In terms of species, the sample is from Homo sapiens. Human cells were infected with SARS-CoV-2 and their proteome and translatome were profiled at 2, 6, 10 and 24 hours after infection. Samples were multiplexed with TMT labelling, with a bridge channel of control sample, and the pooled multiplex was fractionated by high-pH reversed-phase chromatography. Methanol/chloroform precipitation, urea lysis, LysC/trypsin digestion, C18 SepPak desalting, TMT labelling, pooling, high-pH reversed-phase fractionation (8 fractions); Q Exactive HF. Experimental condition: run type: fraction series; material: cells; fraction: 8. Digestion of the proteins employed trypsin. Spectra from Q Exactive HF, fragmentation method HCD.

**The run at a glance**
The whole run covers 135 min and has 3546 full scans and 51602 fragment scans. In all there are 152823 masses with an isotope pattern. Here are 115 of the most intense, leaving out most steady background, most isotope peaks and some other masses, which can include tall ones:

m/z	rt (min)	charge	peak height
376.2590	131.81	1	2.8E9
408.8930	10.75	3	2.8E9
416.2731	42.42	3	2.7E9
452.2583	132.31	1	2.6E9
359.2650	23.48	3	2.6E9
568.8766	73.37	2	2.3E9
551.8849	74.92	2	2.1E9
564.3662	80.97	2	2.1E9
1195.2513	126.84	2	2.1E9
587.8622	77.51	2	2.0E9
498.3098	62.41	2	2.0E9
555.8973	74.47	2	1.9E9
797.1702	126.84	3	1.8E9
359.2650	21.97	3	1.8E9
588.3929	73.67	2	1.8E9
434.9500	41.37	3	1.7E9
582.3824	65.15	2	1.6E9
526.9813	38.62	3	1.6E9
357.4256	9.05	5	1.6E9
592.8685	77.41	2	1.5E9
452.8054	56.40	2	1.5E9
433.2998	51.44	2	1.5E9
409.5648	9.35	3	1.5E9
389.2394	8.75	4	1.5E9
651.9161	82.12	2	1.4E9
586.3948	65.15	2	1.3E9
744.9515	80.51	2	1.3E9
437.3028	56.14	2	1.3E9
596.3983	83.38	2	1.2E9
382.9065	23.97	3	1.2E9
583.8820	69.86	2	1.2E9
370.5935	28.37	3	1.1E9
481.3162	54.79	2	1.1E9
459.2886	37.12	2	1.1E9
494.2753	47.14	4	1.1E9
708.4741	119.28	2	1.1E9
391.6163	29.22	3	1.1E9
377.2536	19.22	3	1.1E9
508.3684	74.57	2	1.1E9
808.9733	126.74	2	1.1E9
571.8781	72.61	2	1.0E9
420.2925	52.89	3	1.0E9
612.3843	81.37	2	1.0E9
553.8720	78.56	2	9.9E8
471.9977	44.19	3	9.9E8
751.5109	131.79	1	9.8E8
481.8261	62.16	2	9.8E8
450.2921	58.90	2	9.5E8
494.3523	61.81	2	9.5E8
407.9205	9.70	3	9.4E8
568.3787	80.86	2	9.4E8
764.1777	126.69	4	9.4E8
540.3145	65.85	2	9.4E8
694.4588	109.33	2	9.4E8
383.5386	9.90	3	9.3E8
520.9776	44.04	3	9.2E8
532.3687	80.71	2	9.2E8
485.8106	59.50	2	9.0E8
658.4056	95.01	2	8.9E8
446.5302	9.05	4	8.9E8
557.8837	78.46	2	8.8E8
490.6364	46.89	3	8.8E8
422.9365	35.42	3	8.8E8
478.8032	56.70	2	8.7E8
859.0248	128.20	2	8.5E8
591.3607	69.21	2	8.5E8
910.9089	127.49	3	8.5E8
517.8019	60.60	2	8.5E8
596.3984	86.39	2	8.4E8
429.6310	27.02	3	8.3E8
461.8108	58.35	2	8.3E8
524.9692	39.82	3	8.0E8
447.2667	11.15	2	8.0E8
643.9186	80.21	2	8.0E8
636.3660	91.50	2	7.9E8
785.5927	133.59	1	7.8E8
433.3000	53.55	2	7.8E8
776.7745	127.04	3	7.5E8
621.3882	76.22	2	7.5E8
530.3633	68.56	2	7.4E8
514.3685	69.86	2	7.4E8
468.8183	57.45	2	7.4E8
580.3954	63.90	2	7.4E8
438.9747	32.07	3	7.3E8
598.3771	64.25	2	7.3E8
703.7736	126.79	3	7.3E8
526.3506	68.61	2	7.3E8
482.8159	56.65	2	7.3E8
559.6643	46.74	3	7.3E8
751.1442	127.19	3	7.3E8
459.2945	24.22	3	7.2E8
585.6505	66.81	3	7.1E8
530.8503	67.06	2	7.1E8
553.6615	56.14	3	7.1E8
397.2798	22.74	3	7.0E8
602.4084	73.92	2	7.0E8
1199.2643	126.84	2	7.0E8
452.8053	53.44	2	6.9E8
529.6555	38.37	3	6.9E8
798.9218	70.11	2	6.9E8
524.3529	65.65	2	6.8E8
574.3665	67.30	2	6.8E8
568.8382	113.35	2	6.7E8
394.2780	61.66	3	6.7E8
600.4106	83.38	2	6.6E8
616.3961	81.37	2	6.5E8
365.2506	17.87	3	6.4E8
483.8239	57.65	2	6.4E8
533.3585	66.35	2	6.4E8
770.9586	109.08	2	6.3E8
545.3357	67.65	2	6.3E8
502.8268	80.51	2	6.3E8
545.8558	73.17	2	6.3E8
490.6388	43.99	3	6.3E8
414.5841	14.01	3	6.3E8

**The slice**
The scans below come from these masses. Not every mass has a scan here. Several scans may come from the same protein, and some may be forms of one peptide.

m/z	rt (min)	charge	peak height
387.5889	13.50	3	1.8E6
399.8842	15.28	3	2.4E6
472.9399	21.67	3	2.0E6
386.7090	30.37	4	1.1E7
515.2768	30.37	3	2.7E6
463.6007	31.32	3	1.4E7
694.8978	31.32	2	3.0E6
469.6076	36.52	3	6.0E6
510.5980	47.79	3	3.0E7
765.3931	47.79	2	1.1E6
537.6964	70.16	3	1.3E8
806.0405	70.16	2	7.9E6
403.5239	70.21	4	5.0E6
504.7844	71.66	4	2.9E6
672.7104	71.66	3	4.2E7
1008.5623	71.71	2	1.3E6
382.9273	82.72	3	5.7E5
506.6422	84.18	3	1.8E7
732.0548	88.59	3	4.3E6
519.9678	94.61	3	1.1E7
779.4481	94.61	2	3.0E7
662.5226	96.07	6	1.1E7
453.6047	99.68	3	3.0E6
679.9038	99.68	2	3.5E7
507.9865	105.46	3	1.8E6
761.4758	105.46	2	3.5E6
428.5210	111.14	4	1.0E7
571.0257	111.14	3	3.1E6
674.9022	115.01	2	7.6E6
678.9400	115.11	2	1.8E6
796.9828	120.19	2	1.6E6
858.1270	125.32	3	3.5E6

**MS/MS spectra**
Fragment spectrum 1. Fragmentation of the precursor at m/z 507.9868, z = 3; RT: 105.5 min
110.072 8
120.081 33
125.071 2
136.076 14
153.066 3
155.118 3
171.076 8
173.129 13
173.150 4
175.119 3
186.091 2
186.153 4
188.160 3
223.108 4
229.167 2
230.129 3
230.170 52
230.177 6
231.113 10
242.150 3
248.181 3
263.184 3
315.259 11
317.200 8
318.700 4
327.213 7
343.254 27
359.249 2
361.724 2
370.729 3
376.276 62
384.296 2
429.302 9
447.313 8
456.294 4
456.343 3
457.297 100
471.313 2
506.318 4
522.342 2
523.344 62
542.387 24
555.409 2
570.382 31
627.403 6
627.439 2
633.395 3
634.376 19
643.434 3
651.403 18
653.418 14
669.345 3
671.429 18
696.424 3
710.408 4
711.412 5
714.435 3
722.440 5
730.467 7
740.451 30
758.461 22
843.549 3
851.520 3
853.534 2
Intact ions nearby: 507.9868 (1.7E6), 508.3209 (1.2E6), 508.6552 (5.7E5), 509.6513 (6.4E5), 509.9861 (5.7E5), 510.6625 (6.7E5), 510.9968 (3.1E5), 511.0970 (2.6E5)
Peptide: (+229.16)-LNITSLQFK(+229.16)
P(correct): 99%
Protein: DNA-directed RNA polymerase I subunit RPA43 (POLR1F, Q3B726)
Peak labels: 457.297 b2 | 376.276 y1 | 523.344 y2 | 230.170 whole tag | 120.081 F immonium | 570.382 b3 | 740.451 b5-H2O | 343.254 b1 | 542.387 a3 | 758.461 b5 | 634.376 y3-NH3 | 671.429 b4 | 651.403 y3 | 653.418 b4-H2O | 315.259 a1 | 429.302 a2 | 730.467 a5 | 506.318 y2-NH3 | 633.395 y3-H2O | 643.434 a4 | 242.150 internal LQ | 851.520 y5 | 853.534 b6-H2O | 359.249 y1-NH3

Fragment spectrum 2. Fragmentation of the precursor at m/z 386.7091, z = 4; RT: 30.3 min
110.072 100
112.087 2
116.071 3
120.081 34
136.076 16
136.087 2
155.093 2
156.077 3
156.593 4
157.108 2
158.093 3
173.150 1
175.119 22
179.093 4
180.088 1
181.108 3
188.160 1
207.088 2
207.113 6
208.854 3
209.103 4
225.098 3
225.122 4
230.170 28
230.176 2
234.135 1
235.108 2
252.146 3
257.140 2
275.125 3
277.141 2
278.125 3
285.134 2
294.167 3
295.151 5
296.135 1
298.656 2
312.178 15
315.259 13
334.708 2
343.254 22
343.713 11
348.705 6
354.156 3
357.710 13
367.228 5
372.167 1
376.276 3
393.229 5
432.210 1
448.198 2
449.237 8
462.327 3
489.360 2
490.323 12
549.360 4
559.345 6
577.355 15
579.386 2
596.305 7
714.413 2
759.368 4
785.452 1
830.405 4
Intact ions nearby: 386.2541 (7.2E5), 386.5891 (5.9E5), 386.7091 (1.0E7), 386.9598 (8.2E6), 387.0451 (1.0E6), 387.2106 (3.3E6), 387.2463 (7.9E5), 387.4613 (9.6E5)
Peptide: (+229.16)-IFSHAYFHHR
P(correct): 99%
Protein: MOB-like protein phocein (MOB4, Q9Y3A3)
Peak labels: 110.072 H immonium | 120.081 F immonium | 230.170 whole tag | 175.119 y1 | 343.254 b1 | 136.076 Y immonium | 312.178 y2 | 577.355 b3 | 357.710 b4++ | 315.259 a1 | 490.323 b2 | 449.237 y3 | 596.305 y4 | 207.113 internal FS-CO | 559.345 b3-H2O | 348.705 b4-H2O++ | 393.229 b5++ | 295.151 y2-NH3 | 225.122 y3++ | 830.405 y6 | 209.103 internal HA | 759.368 y5 | 156.593 y2++ | 549.360 a3 | 278.125 internal SHA-H2O | 181.108 internal HA-CO | 294.167 y2-H2O | 354.156 internal FSH-H2O | 275.125 internal HH | 225.098 internal SH | 158.093 y1-NH3 | 462.327 a2 | 714.413 b4 | 157.108 y1-H2O | 298.656 y4++ | 207.088 internal SH-H2O | 448.198 internal YFH | 235.108 internal FS | 112.087 R-NH3 immonium | 257.140 internal FH-CO | 285.134 internal FH | 785.452 b5 | 296.135 internal SHA | 372.167 internal FSH | 432.210 y3-NH3

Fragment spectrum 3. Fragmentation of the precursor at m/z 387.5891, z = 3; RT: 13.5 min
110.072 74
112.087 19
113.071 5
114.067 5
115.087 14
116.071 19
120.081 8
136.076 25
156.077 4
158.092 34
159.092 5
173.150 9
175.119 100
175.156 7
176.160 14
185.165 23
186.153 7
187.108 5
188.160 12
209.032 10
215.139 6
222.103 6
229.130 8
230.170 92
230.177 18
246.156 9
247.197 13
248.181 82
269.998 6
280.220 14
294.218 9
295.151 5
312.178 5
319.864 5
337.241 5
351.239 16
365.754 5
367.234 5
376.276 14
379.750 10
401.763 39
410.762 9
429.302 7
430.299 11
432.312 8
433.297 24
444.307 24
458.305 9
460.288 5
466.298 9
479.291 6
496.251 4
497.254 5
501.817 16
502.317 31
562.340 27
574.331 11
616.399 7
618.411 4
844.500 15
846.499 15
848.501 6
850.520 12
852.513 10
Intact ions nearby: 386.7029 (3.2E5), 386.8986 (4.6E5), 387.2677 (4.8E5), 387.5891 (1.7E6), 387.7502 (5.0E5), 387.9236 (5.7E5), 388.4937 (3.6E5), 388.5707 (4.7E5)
Peptide: (+229.16)-K(+229.16)GASLAR
P(correct): 55%
Peak labels: 175.119 y1 | 230.170 whole tag | 401.763 b4++ | 158.092 y1-NH3 | 112.087 R-NH3 immonium | 574.331 y6 | 458.305 b5++ | 294.218 b1++ | 246.156 y2 | 229.130 y2-NH3

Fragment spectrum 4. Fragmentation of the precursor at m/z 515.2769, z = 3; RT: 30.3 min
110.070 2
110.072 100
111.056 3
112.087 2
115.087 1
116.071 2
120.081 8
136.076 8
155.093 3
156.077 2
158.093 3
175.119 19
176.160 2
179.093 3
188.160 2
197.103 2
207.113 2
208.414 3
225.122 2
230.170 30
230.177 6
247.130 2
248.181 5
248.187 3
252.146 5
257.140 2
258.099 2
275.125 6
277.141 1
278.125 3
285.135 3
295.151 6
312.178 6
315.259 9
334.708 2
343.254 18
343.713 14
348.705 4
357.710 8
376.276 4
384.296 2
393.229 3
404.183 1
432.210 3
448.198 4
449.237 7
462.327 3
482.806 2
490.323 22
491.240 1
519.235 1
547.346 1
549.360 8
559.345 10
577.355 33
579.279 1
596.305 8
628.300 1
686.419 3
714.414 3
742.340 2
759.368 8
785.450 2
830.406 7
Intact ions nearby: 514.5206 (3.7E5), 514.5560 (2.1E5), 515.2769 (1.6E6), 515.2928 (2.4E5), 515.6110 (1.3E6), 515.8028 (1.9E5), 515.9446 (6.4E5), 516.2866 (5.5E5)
Same neutral mass as scan 2, in a different charge state and at about the same time. The peaks in common include that scan's b5++, y1, y2, y3, y3++, y4, y5 and y6.
Peptide: (+229.16)-IFSHAYFHHR
P(correct): 99%
Protein: MOB-like protein phocein (MOB4, Q9Y3A3)
Peak labels: 110.072 H immonium | 577.355 b3 | 230.170 whole tag | 490.323 b2 | 175.119 y1 | 343.254 b1 | 559.345 b3-H2O | 315.259 a1 | 759.368 y5 | 549.360 a3 | 357.710 b4++ | 136.076 Y immonium | 120.081 F immonium | 596.305 y4 | 830.406 y6 | 449.237 y3 | 312.178 y2 | 295.151 y2-NH3 | 275.125 internal HH | 348.705 b4-H2O++ | 448.198 internal YFH | 462.327 a2 | 714.414 b4 | 686.419 a4 | 432.210 y3-NH3 | 393.229 b5++ | 158.093 y1-NH3 | 285.135 internal FH | 225.122 y3++ | 247.130 internal HH-CO | 785.450 b5 | 112.087 R-NH3 immonium | 742.340 y5-NH3 | 257.140 internal FH-CO | 519.235 y8-NH3++ | 579.279 y4-NH3

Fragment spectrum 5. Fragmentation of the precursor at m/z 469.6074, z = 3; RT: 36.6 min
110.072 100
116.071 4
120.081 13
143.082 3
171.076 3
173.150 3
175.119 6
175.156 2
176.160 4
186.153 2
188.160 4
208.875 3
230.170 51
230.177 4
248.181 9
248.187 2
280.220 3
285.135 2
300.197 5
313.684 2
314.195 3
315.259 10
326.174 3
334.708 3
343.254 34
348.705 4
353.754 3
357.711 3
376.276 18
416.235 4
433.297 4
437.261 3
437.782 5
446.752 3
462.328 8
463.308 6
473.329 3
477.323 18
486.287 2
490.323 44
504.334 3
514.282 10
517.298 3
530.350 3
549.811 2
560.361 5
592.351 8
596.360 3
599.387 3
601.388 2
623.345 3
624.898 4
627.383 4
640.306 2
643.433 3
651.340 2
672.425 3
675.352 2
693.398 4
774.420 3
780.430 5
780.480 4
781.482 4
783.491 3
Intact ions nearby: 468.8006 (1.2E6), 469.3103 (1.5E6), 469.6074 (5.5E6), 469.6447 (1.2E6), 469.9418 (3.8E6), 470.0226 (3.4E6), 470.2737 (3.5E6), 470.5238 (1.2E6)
Peptide: (+229.16)-LFHSTDTK(+229.16)
P(correct): 99%
Protein: E3 ubiquitin-protein ligase RNF114 (RNF114, Q9Y508)
Peak labels: 110.072 H immonium | 230.170 whole tag | 490.323 b2 | 343.254 b1 | 477.323 y2 | 376.276 y1 | 120.081 F immonium | 315.259 a1 | 462.328 a2 | 592.351 y3 | 780.430 y5 | 693.398 y4 | 348.705 b4-H2O++ | 627.383 b3 | 314.195 b3++ | 357.711 b4++ | 599.387 a3 | 285.135 internal FH

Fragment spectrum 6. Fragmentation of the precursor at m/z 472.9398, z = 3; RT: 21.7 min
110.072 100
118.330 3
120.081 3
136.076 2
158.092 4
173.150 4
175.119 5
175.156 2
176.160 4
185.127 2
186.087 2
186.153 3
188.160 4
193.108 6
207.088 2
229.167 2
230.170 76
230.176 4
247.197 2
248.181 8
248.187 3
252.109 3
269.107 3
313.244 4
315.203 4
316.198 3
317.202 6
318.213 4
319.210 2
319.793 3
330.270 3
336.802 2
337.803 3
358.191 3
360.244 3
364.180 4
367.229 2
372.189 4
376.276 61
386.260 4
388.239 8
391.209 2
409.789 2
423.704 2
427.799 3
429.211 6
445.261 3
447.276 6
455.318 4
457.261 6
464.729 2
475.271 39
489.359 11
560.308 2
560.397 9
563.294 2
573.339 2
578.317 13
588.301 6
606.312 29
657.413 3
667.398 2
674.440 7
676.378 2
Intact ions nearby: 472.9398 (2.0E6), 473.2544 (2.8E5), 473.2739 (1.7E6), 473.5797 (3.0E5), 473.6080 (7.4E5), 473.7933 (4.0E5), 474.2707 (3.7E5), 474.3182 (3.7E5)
Peptide: (+229.16)-SASMHNAIK(+229.16)
P(correct): 99%
Protein: Translation initiation factor eIF2B subunit delta (EIF2B4, Q9UI10)
Peak labels: 110.072 H immonium | 230.170 whole tag | 376.276 y1 | 475.271 b3 | 606.312 b4 | 578.317 a4 | 489.359 y2 | 560.397 y3 | 388.239 b2 | 674.440 y4 | 429.211 b6++ | 447.276 a3 | 588.301 b4-H2O | 317.202 b1 | 457.261 b3-H2O | 158.092 internal NA-CO | 372.189 b5++ | 252.109 internal HN | 269.107 internal MH | 657.413 y4-NH3 | 360.244 a2 | 186.087 internal NA | 185.127 internal AI | 464.729 b7++

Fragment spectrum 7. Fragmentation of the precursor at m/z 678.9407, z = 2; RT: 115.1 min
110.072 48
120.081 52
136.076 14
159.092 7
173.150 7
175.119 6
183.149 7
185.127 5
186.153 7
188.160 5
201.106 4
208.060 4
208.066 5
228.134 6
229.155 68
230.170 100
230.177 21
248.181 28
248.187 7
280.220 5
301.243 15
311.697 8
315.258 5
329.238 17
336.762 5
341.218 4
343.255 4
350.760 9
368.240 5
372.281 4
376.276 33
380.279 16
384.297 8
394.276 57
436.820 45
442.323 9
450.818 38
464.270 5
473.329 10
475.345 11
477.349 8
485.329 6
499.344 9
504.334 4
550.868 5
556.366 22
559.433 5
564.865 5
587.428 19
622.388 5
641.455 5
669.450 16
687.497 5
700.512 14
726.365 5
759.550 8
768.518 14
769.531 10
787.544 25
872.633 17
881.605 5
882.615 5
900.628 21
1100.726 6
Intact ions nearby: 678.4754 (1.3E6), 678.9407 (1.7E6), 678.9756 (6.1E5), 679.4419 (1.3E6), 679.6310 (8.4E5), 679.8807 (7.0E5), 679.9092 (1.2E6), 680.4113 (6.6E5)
Peptide: (+229.16)-K(+229.16)LSLPMPI
P(correct): 98%
Protein: ER lumen protein-retaining receptor 3 (KDELR3, O43731)
Peak labels: 230.170 whole tag | 229.155 y2 | 450.818 b4++ | 787.544 b3 | 900.628 b4 | 587.428 b1 | 872.633 a4 | 700.512 b2 | 769.531 b3-H2O | 499.344 b5++ | 759.550 a3 | 882.615 b4-H2O | 559.433 a1 | 564.865 b6++

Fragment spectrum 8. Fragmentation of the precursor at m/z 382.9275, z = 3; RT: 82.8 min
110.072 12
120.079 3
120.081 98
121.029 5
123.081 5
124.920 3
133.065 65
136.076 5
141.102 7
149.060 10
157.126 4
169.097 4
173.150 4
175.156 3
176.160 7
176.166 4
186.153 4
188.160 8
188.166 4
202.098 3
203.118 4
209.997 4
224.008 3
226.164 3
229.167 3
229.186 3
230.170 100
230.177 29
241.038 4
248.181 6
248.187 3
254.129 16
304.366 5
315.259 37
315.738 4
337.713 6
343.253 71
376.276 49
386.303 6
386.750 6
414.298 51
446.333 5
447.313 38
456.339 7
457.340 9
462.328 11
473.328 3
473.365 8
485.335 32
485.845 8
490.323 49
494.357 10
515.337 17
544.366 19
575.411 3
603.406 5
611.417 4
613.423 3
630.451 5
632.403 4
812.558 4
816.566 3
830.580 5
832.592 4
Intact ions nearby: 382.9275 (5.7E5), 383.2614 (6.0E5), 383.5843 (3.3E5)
Peptide: no confident match

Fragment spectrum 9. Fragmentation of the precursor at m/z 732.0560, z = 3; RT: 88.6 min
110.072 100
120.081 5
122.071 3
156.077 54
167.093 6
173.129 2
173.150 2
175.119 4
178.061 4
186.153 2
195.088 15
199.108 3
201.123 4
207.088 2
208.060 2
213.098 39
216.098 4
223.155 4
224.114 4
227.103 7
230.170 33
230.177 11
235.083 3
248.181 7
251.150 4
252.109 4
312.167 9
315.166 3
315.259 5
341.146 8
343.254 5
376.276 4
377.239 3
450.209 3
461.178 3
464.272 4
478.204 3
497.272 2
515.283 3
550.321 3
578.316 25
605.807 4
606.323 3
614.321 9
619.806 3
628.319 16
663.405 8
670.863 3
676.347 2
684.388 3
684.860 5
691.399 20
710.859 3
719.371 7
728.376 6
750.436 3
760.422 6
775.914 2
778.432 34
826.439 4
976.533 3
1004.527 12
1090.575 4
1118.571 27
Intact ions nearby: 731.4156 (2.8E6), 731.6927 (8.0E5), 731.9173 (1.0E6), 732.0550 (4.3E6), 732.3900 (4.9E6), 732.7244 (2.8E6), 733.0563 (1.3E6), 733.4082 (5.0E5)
Peptide: (+229.16)-FSNISPENHISLTNVVGH
P(correct): 99%
Protein: Interferon-inducible double-stranded RNA-dependent protein kinase activator A (PRKRA, O75569)
Peak labels: 110.072 H immonium | 156.077 y1 | 213.098 y2 | 778.432 b5 | 230.170 whole tag | 1118.571 b8 | 578.316 b3 | 691.399 b4 | 628.319 b9++ | 195.088 y2-H2O | 1004.527 b7 | 312.167 y3 | 663.405 a4 | 341.146 internal PEN | 719.371 b11-H2O++ | 227.103 internal PE | 760.422 b5-H2O | 728.376 b11++ | 684.860 b10++ | 120.081 F immonium | 464.272 b2 | 252.109 internal NH | 216.098 internal TN | 224.114 internal NH-CO | 251.150 internal HI | 223.155 internal HI-CO | 1090.575 a8 | 201.123 internal IS | 826.439 y8 | 750.436 a5 | 550.321 a3 | 315.166 internal SNI | 199.108 internal PE-CO | 619.806 b9-NH3++ | 377.239 b1 | 976.533 a7 | 478.204 internal PENH | 676.347 b10-NH3++ | 775.914 b12-H2O++ | 173.129 internal IS-CO

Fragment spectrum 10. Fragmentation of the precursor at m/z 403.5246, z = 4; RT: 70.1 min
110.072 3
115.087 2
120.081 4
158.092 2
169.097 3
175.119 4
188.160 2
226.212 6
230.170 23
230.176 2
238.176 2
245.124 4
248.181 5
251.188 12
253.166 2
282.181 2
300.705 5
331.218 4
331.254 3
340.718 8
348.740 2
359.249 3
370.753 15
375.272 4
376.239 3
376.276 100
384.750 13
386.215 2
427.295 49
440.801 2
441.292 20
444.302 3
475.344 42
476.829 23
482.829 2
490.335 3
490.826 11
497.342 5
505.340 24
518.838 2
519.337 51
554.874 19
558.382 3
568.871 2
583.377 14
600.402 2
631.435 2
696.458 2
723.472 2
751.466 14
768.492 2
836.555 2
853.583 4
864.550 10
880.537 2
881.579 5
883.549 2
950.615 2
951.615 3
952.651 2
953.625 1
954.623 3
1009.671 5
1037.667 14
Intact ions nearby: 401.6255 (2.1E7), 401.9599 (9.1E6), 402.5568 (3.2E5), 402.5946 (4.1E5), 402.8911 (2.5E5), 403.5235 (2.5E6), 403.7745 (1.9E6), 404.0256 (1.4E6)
Peptide: (+229.16)-TLRPALVGVVK(+229.16)
P(correct): 99%
Protein: GrpE protein homolog 1, mitochondrial (GRPEL1, Q9HAV7)
Peak labels: 376.276 y1 | 519.337 b8++ | 475.344 y2 | 230.170 whole tag | 441.292 b6++ | 751.466 b5-NH3 | 583.377 b3-NH3 | 1037.667 b8 | 384.750 b5++ | 490.826 b7++ | 864.550 b6-NH3 | 340.718 b4-NH3++ | 881.579 b6 | 300.705 b3++ | 1009.671 a8 | 853.583 a6 | 331.218 b1 | 376.239 b5-NH3++ | 169.097 internal PA | 444.302 b2 | 359.249 y1-NH3 | 768.492 b5 | 568.871 b9++ | 631.435 y4 | 600.402 b3 | 282.181 internal PAL | 238.176 y2++

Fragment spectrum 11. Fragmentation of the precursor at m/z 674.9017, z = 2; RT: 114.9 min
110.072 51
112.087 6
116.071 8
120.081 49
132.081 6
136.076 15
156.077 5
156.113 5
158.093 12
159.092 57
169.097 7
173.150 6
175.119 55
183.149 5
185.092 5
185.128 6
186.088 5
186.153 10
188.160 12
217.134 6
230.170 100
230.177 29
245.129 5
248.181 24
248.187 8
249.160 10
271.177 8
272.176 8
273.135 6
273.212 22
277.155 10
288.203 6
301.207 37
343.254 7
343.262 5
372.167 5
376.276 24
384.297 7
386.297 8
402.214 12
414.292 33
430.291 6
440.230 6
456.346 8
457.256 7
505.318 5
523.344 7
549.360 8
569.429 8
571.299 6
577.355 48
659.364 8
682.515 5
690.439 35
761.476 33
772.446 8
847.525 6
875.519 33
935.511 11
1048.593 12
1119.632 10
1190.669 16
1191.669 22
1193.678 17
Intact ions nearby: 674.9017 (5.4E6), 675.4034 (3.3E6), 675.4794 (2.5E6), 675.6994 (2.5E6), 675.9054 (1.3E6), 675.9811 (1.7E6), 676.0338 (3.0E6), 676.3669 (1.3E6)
Peptide: (+229.16)-ALYLANWIR
P(correct): 99%
Protein: ER lumen protein-retaining receptor 3 (KDELR3, O43731)
Peak labels: 230.170 whole tag | 159.092 W immonium | 175.119 y1 | 577.355 b3 | 301.207 b1 | 690.439 b4 | 875.519 b6 | 414.292 b2 | 761.476 b5 | 273.212 a1 | 136.076 Y immonium | 1048.593 y8 | 158.093 y1-NH3 | 935.511 y7 | 277.155 internal LY | 249.160 internal LY-CO | 271.177 y2-NH3 | 659.364 y5 | 549.360 a3 | 386.297 a2 | 772.446 y6 | 457.256 y3-NH3 | 571.299 y4-NH3 | 847.525 a6 | 288.203 y2 | 185.128 internal LA | 112.087 R-NH3 immonium | 372.167 internal ANW | 186.088 internal AN

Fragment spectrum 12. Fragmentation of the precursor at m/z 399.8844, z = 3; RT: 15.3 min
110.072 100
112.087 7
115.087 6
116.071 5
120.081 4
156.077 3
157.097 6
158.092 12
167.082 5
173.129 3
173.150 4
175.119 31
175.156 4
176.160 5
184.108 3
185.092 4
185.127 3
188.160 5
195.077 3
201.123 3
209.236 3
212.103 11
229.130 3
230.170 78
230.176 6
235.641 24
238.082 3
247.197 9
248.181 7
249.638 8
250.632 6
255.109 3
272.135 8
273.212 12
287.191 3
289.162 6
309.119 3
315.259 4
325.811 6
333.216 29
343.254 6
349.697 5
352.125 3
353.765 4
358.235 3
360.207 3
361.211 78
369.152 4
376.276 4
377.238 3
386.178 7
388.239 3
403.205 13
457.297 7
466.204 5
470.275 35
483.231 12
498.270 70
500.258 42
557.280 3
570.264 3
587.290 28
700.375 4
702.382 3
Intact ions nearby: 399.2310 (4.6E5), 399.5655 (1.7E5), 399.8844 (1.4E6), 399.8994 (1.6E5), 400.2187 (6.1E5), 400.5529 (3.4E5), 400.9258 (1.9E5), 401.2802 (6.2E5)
Peptide: (+229.16)-MHISPNNR
P(correct): 99%
Protein: Isoform 3 of LIM domain kinase 2 (LIMK2, P53671-3) (or a close relative)
Peak labels: 110.072 H immonium | 361.211 b1 | 230.170 whole tag | 498.270 b2 | 500.258 y4 | 470.275 a2 | 175.119 y1 | 333.216 a1 | 587.290 y5 | 403.205 y3 | 483.231 y4-NH3 | 158.092 y1-NH3 | 212.103 internal PN | 249.638 b2++ | 272.135 y2-NH3 | 386.178 y3-NH3 | 112.087 R-NH3 immonium | 250.632 y4++ | 157.097 internal SP-CO | 289.162 y2 | 349.697 b4++ | 167.082 internal SP-H2O | 185.092 internal SP | 700.375 y6 | 201.123 internal IS | 184.108 internal PN-CO | 570.264 y5-NH3 | 173.129 internal IS-CO

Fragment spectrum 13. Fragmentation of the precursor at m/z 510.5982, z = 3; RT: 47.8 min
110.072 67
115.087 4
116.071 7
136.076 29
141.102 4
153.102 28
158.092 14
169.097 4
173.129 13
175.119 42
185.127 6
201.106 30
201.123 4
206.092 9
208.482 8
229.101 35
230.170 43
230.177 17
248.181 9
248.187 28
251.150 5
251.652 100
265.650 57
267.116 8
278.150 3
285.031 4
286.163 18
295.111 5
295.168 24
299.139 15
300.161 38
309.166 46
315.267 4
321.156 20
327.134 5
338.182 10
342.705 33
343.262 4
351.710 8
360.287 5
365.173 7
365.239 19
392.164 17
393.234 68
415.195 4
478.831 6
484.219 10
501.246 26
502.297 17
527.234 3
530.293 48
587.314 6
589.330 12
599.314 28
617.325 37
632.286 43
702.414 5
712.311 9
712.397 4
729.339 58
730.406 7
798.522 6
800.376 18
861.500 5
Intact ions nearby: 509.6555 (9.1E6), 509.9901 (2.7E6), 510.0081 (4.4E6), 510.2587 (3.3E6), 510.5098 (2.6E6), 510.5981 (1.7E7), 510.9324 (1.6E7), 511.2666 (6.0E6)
Peptide: (+229.16)-YHSLAPMYYR
P(correct): 99%
Protein: Ras-related protein Rab-5C (RAB5C, P51148) (or a close relative)
Peak labels: 393.234 b1 | 110.072 H immonium | 729.339 y5 | 265.650 b2++ | 530.293 b2 | 309.166 b3++ | 230.170 whole tag | 632.286 y4 | 175.119 y1 | 300.161 b3-H2O++ | 617.325 b3 | 229.101 internal PM | 201.106 internal PM-CO | 136.076 Y immonium | 599.314 b3-H2O | 501.246 y3 | 321.156 y2-NH3 | 365.239 a1 | 800.376 y6 | 502.297 a2 | 392.164 internal PMY | 299.139 internal YY-CO | 158.092 y1-NH3 | 173.129 internal SL-CO | 589.330 a3 | 338.182 y2 | 484.219 y3-NH3 | 712.311 y5-NH3 | 267.116 internal MY-CO | 365.173 y5++ | 730.406 b4 | 185.127 internal LA | 295.111 internal MY | 327.134 internal YY | 702.414 a4 | 712.397 b4-H2O | 169.097 internal AP | 201.123 internal SL | 141.102 internal AP-CO

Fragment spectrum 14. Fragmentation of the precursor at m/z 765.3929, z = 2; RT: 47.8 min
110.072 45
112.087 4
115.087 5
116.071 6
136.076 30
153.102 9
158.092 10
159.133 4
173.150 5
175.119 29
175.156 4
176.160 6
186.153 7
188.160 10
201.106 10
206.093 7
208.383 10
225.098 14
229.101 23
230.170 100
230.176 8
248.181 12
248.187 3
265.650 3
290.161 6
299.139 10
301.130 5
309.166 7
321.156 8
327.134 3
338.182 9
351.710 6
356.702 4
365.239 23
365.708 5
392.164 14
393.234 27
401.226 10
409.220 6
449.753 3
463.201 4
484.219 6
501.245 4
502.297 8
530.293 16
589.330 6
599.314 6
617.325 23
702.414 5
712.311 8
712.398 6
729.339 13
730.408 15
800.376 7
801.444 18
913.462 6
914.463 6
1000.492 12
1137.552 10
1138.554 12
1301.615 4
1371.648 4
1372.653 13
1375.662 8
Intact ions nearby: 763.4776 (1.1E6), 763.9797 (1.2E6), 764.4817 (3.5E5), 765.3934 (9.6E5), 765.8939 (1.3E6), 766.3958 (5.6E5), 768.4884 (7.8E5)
Same neutral mass as scan 13, in a different charge state and at about the same time. The peaks in common include scan 13's b2, b3, b4, y1, y2, y3, y5 and y6.
Peptide: (+229.16)-YHSLAPMYYR
P(correct): 99%
Protein: Ras-related protein Rab-5C (RAB5C, P51148) (or a close relative)
Peak labels: 230.170 whole tag | 110.072 H immonium | 136.076 Y immonium | 175.119 y1 | 393.234 b1 | 229.101 internal PM | 365.239 a1 | 617.325 b3 | 801.444 b5 | 530.293 b2 | 730.408 b4 | 392.164 internal PMY | 225.098 internal HS | 729.339 y5 | 1000.492 y8 | 1138.554 y9 M+1 | 158.092 y1-NH3 | 201.106 internal PM-CO | 401.226 b5++ | 299.139 internal YY-CO | 1137.552 y9 | 338.182 y2 | 502.297 a2 | 321.156 y2-NH3 | 712.311 y5-NH3 | 800.376 y6 | 712.398 b4-H2O | 484.219 y3-NH3 | 599.314 b3-H2O | 409.220 internal HSLA | 914.463 y7 M+1 | 589.330 a3 | 913.462 y7 | 702.414 a4 | 501.245 y3 | 463.201 internal APMY | 112.087 R-NH3 immonium | 449.753 b6++ | 327.134 internal YY

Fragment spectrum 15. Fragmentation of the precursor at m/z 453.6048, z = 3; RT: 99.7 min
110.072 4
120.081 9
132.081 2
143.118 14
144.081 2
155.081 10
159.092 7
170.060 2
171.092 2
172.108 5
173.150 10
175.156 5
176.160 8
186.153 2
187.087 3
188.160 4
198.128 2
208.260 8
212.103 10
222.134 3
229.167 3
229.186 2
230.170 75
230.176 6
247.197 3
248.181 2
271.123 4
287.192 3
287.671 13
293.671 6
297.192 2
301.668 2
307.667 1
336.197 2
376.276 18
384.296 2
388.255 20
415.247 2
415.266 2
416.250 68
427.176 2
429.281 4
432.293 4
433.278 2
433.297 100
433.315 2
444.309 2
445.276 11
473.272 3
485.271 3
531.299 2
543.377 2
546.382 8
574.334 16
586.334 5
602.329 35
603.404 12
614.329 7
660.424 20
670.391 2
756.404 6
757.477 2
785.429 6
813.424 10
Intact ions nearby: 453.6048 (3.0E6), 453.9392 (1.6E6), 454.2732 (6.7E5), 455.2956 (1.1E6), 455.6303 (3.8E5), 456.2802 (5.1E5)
Peptide: (+229.16)-WWPGGLGK(+229.16)
P(correct): 99%
Protein: Peroxisomal acyl-coenzyme A oxidase 1 (ACOX1, Q15067)
Peak labels: 433.297 y2 | 230.170 whole tag | 416.250 b1 | 602.329 b2 | 388.255 a1 | 660.424 y5 | 376.276 y1 | 574.334 a2 | 603.404 y4 | 155.081 internal PG | 813.424 b5 | 212.103 internal PGG | 546.382 y3 | 159.092 W immonium | 785.429 a5 | 756.404 b4 | 757.477 y6

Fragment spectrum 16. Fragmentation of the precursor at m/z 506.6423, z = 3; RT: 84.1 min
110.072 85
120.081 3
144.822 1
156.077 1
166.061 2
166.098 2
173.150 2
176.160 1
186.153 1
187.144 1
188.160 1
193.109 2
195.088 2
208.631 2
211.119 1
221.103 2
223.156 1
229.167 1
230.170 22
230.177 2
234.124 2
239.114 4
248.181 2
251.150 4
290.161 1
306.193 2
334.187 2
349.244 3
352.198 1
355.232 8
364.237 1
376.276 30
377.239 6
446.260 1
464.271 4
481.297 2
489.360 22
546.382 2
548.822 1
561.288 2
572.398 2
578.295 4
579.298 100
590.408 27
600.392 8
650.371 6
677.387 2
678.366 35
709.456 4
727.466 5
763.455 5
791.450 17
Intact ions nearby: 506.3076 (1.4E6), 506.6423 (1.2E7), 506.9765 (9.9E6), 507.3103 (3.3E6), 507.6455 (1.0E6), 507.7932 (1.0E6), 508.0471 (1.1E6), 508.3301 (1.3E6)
Peptide: (+229.16)-FSDVLHTIK(+229.16)
P(correct): 99%
Protein: 1-phosphatidylinositol 4,5-bisphosphate phosphodiesterase gamma-1 (PLCG1, P19174)
Peak labels: 579.298 b3 | 110.072 H immonium | 678.366 b4 | 376.276 y1 | 590.408 y3 | 489.360 y2 | 230.170 whole tag | 791.450 b5 | 355.232 y4-H2O++ | 377.239 b1 | 650.371 a4 | 727.466 y4 | 763.455 a5 | 239.114 internal HT | 464.271 b2 | 251.150 internal LH | 709.456 y4-H2O | 120.081 F immonium | 349.244 a1 | 561.288 b3-H2O | 572.398 y3-H2O | 221.103 internal HT-H2O | 334.187 internal LHT-H2O | 364.237 y4++ | 446.260 b2-H2O | 352.198 internal LHT | 223.156 internal LH-CO | 211.119 internal HT-CO

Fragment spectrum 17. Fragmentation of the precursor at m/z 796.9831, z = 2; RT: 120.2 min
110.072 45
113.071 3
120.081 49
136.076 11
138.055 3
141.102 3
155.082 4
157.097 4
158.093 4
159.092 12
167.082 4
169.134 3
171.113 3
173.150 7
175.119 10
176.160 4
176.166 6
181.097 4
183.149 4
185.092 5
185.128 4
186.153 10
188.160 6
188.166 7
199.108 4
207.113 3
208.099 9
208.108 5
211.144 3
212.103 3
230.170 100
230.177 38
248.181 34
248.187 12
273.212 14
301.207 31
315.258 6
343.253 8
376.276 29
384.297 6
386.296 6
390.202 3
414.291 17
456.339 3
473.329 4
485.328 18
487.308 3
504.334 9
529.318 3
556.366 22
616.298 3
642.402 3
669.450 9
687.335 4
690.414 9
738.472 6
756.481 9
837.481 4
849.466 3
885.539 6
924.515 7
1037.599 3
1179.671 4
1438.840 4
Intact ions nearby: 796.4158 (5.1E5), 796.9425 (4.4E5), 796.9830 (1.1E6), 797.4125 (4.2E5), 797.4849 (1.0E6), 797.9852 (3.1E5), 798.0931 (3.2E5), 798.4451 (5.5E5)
Peptide: (+229.16)-AIAALSFWQK(+229.16)
P(correct): 99%
Protein: TraB domain-containing protein (TRABD, Q9H4I3)
Peak labels: 230.170 whole tag | 120.081 F immonium | 301.207 b1 | 376.276 y1 | 556.366 b4 | 485.328 b3 | 414.291 b2 | 273.212 a1 | 159.092 W immonium | 669.450 b5 | 756.481 b6 | 504.334 y2 | 690.414 y3 | 924.515 y5 | 738.472 b6-H2O | 885.539 b7-H2O | 386.296 a2 | 837.481 y4 | 1179.671 y8 | 487.308 y2-NH3 | 1037.599 y6

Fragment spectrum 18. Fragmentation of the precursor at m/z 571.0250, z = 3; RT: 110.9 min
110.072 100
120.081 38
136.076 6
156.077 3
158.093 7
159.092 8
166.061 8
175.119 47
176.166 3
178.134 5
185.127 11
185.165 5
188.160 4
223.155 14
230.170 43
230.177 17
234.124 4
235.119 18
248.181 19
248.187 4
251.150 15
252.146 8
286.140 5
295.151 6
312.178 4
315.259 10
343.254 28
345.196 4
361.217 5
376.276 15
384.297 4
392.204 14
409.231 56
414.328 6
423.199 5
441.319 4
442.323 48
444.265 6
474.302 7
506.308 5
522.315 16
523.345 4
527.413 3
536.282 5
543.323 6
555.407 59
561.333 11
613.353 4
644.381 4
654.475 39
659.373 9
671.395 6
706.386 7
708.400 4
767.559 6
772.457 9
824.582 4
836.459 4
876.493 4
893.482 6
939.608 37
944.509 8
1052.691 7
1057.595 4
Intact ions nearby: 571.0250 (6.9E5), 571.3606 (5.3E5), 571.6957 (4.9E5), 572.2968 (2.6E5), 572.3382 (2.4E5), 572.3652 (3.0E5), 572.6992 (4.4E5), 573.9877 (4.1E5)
Peptide: (+229.16)-LVLVLGDLHIPHR
P(correct): 99%
Protein: Vacuolar protein sorting-associated protein 29 (VPS29, Q9UBQ0)
Peak labels: 110.072 H immonium | 555.407 b3 | 409.231 y3 | 442.323 b2 | 175.119 y1 | 230.170 whole tag | 654.475 b4 | 939.608 b7 | 343.254 b1 | 235.119 internal PH | 522.315 y4 | 251.150 internal LH | 223.155 internal LH-CO | 392.204 y3-NH3 | 315.259 a1 | 772.457 y6 | 659.373 y5 | 944.509 y8 | 1052.691 b8 | 158.093 y1-NH3 | 767.559 b5 | 295.151 y2-NH3 | 414.328 a2 | 286.140 internal LGD | 423.199 internal GDLH | 312.178 y2 | 824.582 b6 | 1057.595 y9 | 527.413 a3

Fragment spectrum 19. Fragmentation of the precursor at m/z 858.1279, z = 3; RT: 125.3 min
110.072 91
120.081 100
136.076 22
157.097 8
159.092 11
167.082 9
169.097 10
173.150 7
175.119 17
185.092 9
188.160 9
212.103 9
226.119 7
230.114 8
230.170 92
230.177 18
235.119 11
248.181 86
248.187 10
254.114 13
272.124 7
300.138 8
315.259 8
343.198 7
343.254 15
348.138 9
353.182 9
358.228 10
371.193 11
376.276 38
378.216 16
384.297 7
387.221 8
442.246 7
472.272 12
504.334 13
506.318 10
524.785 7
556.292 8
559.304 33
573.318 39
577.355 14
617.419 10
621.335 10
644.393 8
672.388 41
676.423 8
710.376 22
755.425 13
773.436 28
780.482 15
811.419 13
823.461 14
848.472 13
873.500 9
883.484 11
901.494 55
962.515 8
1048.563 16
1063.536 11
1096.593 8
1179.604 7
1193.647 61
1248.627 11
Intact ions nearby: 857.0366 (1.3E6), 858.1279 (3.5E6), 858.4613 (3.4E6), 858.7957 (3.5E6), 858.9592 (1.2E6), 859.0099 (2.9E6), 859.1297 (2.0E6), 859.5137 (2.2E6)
Peptide: (+229.16)-QNSLTQFMSIPSSVIHPAMVR
P(correct): 99%
Protein: Translation initiation factor eIF2B subunit delta (EIF2B4, Q9UI10)
Peak labels: 120.081 F immonium | 230.170 whole tag | 110.072 H immonium | 1193.647 y11 | 901.494 b6 | 672.388 b4 | 573.318 y5 | 559.304 b3 | 773.436 b5 | 710.376 y6 | 175.119 y1 | 1048.563 b7 | 823.461 y7 | 254.114 internal PSS-H2O | 755.425 b5-H2O | 472.272 b2 | 371.193 internal PSSV | 1248.627 b9-H2O | 883.484 b6-H2O | 235.119 internal HP | 621.335 internal PSSVIH | 169.097 internal PA | 358.228 b1 | 185.092 internal PS | 167.082 internal PS-H2O | 212.103 internal TQ-H2O | 873.500 a6 | 556.292 y5-NH3 | 300.138 internal PAM | 230.114 internal TQ | 644.393 a4 | 157.097 internal PS-CO | 387.221 internal SSVI | 1096.593 y10 | 272.124 internal PSS | 343.198 internal LTQ | 1179.604 b8

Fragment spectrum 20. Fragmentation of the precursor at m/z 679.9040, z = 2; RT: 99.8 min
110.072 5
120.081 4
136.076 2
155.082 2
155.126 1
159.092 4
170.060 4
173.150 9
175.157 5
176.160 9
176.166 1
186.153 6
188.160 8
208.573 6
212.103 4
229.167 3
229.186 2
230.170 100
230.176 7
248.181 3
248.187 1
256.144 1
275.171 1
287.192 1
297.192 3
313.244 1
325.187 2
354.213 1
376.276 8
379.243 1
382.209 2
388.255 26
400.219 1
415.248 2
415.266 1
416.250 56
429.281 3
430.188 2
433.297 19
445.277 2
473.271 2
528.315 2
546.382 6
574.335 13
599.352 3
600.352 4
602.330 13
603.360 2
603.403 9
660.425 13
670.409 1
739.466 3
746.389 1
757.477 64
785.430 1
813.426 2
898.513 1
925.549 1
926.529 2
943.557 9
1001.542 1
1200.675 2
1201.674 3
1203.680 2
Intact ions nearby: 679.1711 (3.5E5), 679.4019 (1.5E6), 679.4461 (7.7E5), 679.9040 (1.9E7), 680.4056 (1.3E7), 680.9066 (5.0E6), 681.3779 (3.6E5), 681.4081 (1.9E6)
The same neutral mass as scan 15, in a different charge state and at about the same time. The peaks in common include that scan's b2, b5, y1, y2, y3, y4, y5 and y6.
Peptide: (+229.16)-WWPGGLGK(+229.16)
P(correct): 99%
Protein: Peroxisomal acyl-coenzyme A oxidase 1 (ACOX1, Q15067)
Peak labels: 230.170 whole tag | 757.477 y6 | 416.250 b1 | 388.255 a1 | 433.297 y2 | 602.330 b2 | 574.335 a2 | 660.425 y5 | 603.403 y4 | 943.557 y7 | 376.276 y1 | 546.382 y3 | 212.103 internal PGG | 159.092 W immonium | 926.529 y7-NH3 | 155.082 internal PG | 325.187 internal PGGL | 813.426 b5 | 382.209 internal PGGLG | 785.430 a5 | 379.243 y6++

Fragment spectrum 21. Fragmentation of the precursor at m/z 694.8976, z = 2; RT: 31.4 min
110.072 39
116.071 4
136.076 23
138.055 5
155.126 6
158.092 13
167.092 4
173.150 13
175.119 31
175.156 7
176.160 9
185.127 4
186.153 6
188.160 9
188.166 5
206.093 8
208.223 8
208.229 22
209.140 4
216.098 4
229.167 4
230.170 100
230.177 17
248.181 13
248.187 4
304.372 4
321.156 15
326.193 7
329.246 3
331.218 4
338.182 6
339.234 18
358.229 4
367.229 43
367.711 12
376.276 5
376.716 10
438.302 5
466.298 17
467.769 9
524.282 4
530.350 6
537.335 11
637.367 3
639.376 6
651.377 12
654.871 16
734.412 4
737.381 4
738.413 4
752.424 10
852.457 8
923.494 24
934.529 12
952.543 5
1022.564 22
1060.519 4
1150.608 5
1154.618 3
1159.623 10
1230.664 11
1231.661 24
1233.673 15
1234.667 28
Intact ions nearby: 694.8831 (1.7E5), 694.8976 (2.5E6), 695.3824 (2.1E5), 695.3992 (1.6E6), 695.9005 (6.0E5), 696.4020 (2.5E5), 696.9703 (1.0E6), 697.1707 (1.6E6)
Peptide: (+229.16)-HVANTLSVYR
P(correct): 99%
Protein: GPI-anchor transamidase (PIGK, Q92643)
Peak labels: 230.170 whole tag | 367.229 b1 | 110.072 H immonium | 175.119 y1 | 923.494 y8 | 136.076 Y immonium | 1022.564 y9 | 339.234 a1 | 466.298 b2 | 321.156 y2-NH3 | 158.092 y1-NH3 | 651.377 b4 | 934.529 b7-H2O | 367.711 b5-H2O++ | 537.335 b3 | 376.716 b5++ | 752.424 b5 | 467.769 b7-H2O++ | 852.457 y7 | 338.182 y2 | 438.302 a2 | 952.543 b7 | 216.098 internal NT | 734.412 b5-H2O | 738.413 y6 | 524.282 y4 | 637.367 y5

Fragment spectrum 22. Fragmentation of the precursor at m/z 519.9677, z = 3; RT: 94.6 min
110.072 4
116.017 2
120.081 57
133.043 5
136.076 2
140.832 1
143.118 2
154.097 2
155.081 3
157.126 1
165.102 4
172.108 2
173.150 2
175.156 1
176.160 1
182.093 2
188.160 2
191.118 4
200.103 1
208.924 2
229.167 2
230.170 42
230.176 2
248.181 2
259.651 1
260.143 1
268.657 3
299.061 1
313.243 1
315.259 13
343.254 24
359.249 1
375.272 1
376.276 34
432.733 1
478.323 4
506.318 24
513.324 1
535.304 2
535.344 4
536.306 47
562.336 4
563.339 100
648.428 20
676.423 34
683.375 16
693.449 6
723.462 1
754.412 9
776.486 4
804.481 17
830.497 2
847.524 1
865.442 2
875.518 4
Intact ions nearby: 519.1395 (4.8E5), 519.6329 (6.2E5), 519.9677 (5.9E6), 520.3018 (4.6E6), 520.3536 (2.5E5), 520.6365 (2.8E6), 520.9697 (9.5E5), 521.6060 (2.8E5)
Peptide: (+229.16)-LYGIQAFC(+57.02)K(+229.16)
P(correct): 99%
Protein: GrpE protein homolog 1, mitochondrial (GRPEL1, Q9HAV7)
Peak labels: 563.339 b3 | 120.081 F immonium | 536.306 y2 | 230.170 whole tag | 376.276 y1 | 676.423 b4 | 343.254 b1 | 506.318 b2 | 648.428 a4 | 804.481 b5 | 683.375 y3 | 315.259 a1 | 754.412 y4 | 133.043 C(cam) immonium | 535.344 a3 | 478.323 a2 | 776.486 a5 | 875.518 b6 | 268.657 y2++ | 865.442 y5-NH3 | 136.076 Y immonium | 172.108 internal QA-CO | 200.103 internal QA | 847.524 a6 | 359.249 y1-NH3 | 260.143 y2-NH3++

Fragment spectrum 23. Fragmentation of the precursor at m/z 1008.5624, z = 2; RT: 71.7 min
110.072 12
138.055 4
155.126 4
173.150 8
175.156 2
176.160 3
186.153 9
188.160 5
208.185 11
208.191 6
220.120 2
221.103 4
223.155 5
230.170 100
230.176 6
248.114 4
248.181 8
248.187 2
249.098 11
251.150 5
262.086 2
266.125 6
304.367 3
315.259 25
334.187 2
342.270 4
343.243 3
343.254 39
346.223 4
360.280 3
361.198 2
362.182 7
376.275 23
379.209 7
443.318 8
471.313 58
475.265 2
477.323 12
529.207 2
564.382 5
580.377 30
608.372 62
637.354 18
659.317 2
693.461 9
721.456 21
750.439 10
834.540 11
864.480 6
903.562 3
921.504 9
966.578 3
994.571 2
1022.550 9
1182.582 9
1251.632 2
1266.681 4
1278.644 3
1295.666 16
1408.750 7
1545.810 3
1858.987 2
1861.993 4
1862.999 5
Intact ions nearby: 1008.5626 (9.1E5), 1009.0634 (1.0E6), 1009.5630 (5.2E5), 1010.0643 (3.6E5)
Peptide: (+229.16)-IQHILC(+57.02)TGNLC(+57.02)TK(+229.16)
P(correct): 99%
Protein: Vacuolar protein sorting-associated protein 29 (VPS29, Q9UBQ0)
Peak labels: 230.170 whole tag | 608.372 b3 | 471.313 b2 | 343.254 b1 | 580.377 a3 | 315.259 a1 | 376.275 y1 | 721.456 b4 | 637.354 y3 | 1295.666 y9 | 477.323 y2 | 110.072 H immonium | 834.540 b5 | 750.439 y4 | 921.504 y6 | 693.461 a4 | 1022.550 y7 | 1182.582 y8 | 443.318 a2 | 1408.750 y10 | 379.209 internal QHI | 266.125 internal QH | 864.480 y5 | 251.150 internal HI | 223.155 internal HI-CO | 1266.681 b9 | 1545.810 y11 | 1278.644 y9-NH3 | 966.578 a6 | 994.571 b6 | 262.086 internal C(+57.02)T

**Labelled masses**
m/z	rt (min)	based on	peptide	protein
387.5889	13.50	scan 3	(+229.16)-K(+229.16)GASLAR (uncertain)	-
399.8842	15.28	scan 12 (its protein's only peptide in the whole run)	(+229.16)-MHISPNNR	LIMK2 (or a close relative) (rests on one peptide)
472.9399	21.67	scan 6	(+229.16)-SASMHNAIK(+229.16)	EIF2B4
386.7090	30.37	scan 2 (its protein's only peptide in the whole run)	(+229.16)-IFSHAYFHHR	MOB4 (rests on one peptide)
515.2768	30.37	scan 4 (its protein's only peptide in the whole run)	(+229.16)-IFSHAYFHHR	MOB4 (rests on one peptide)
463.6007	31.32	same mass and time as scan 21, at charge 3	(+229.16)-HVANTLSVYR	PIGK
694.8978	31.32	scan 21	(+229.16)-HVANTLSVYR	PIGK
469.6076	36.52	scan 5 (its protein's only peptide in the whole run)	(+229.16)-LFHSTDTK(+229.16)	RNF114 (rests on one peptide)
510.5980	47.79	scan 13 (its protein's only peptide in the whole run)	(+229.16)-YHSLAPMYYR	RAB5C (or a close relative) (rests on one peptide)
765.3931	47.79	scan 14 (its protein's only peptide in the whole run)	(+229.16)-YHSLAPMYYR	RAB5C (or a close relative) (rests on one peptide)
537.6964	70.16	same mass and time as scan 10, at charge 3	(+229.16)-TLRPALVGVVK(+229.16)	GRPEL1
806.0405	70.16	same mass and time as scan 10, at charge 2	(+229.16)-TLRPALVGVVK(+229.16)	GRPEL1
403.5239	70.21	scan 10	(+229.16)-TLRPALVGVVK(+229.16)	GRPEL1
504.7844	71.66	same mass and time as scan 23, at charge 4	(+229.16)-IQHILC(+57.02)TGNLC(+57.02)TK(+229.16)	VPS29
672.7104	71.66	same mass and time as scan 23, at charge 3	(+229.16)-IQHILC(+57.02)TGNLC(+57.02)TK(+229.16)	VPS29
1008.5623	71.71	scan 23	(+229.16)-IQHILC(+57.02)TGNLC(+57.02)TK(+229.16)	VPS29
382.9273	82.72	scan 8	unassigned	-
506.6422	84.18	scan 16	(+229.16)-FSDVLHTIK(+229.16)	PLCG1
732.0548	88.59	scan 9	(+229.16)-FSNISPENHISLTNVVGH	PRKRA
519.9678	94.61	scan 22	(+229.16)-LYGIQAFC(+57.02)K(+229.16)	GRPEL1
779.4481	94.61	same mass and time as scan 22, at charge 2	(+229.16)-LYGIQAFC(+57.02)K(+229.16)	GRPEL1
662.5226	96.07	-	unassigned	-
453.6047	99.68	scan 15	(+229.16)-WWPGGLGK(+229.16)	ACOX1
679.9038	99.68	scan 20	(+229.16)-WWPGGLGK(+229.16)	ACOX1
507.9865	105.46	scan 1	(+229.16)-LNITSLQFK(+229.16)	POLR1F
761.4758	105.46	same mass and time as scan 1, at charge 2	(+229.16)-LNITSLQFK(+229.16)	POLR1F
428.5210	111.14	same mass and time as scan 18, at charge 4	(+229.16)-LVLVLGDLHIPHR	VPS29
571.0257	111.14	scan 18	(+229.16)-LVLVLGDLHIPHR	VPS29
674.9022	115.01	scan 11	(+229.16)-ALYLANWIR	KDELR3
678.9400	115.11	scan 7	(+229.16)-K(+229.16)LSLPMPI	KDELR3
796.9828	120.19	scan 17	(+229.16)-AIAALSFWQK(+229.16)	TRABD
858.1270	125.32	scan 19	(+229.16)-QNSLTQFMSIPSSVIHPAMVR	EIF2B4

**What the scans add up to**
- Scans 6 and 19: 2 peptides of Translation initiation factor eIF2B subunit delta (EIF2B4, Q9UI10). These scans cover residues 189-209 and 270-278 of its 523 residues.
- Scans 7 and 11: 2 peptides of ER lumen protein-retaining receptor 3 (KDELR3, O43731). These scans cover residues 160-168 and 207-214 of its 214 residues.
- Scans 10 and 22: 2 peptides of GrpE protein homolog 1, mitochondrial (GRPEL1, Q9HAV7). These scans cover residues 101-109 and 205-215 of its 217 residues.
- Scans 18 and 23: 2 peptides of Vacuolar protein sorting-associated protein 29 (VPS29, Q9UBQ0). These scans cover residues 2-14 and 31-43 of its 182 residues.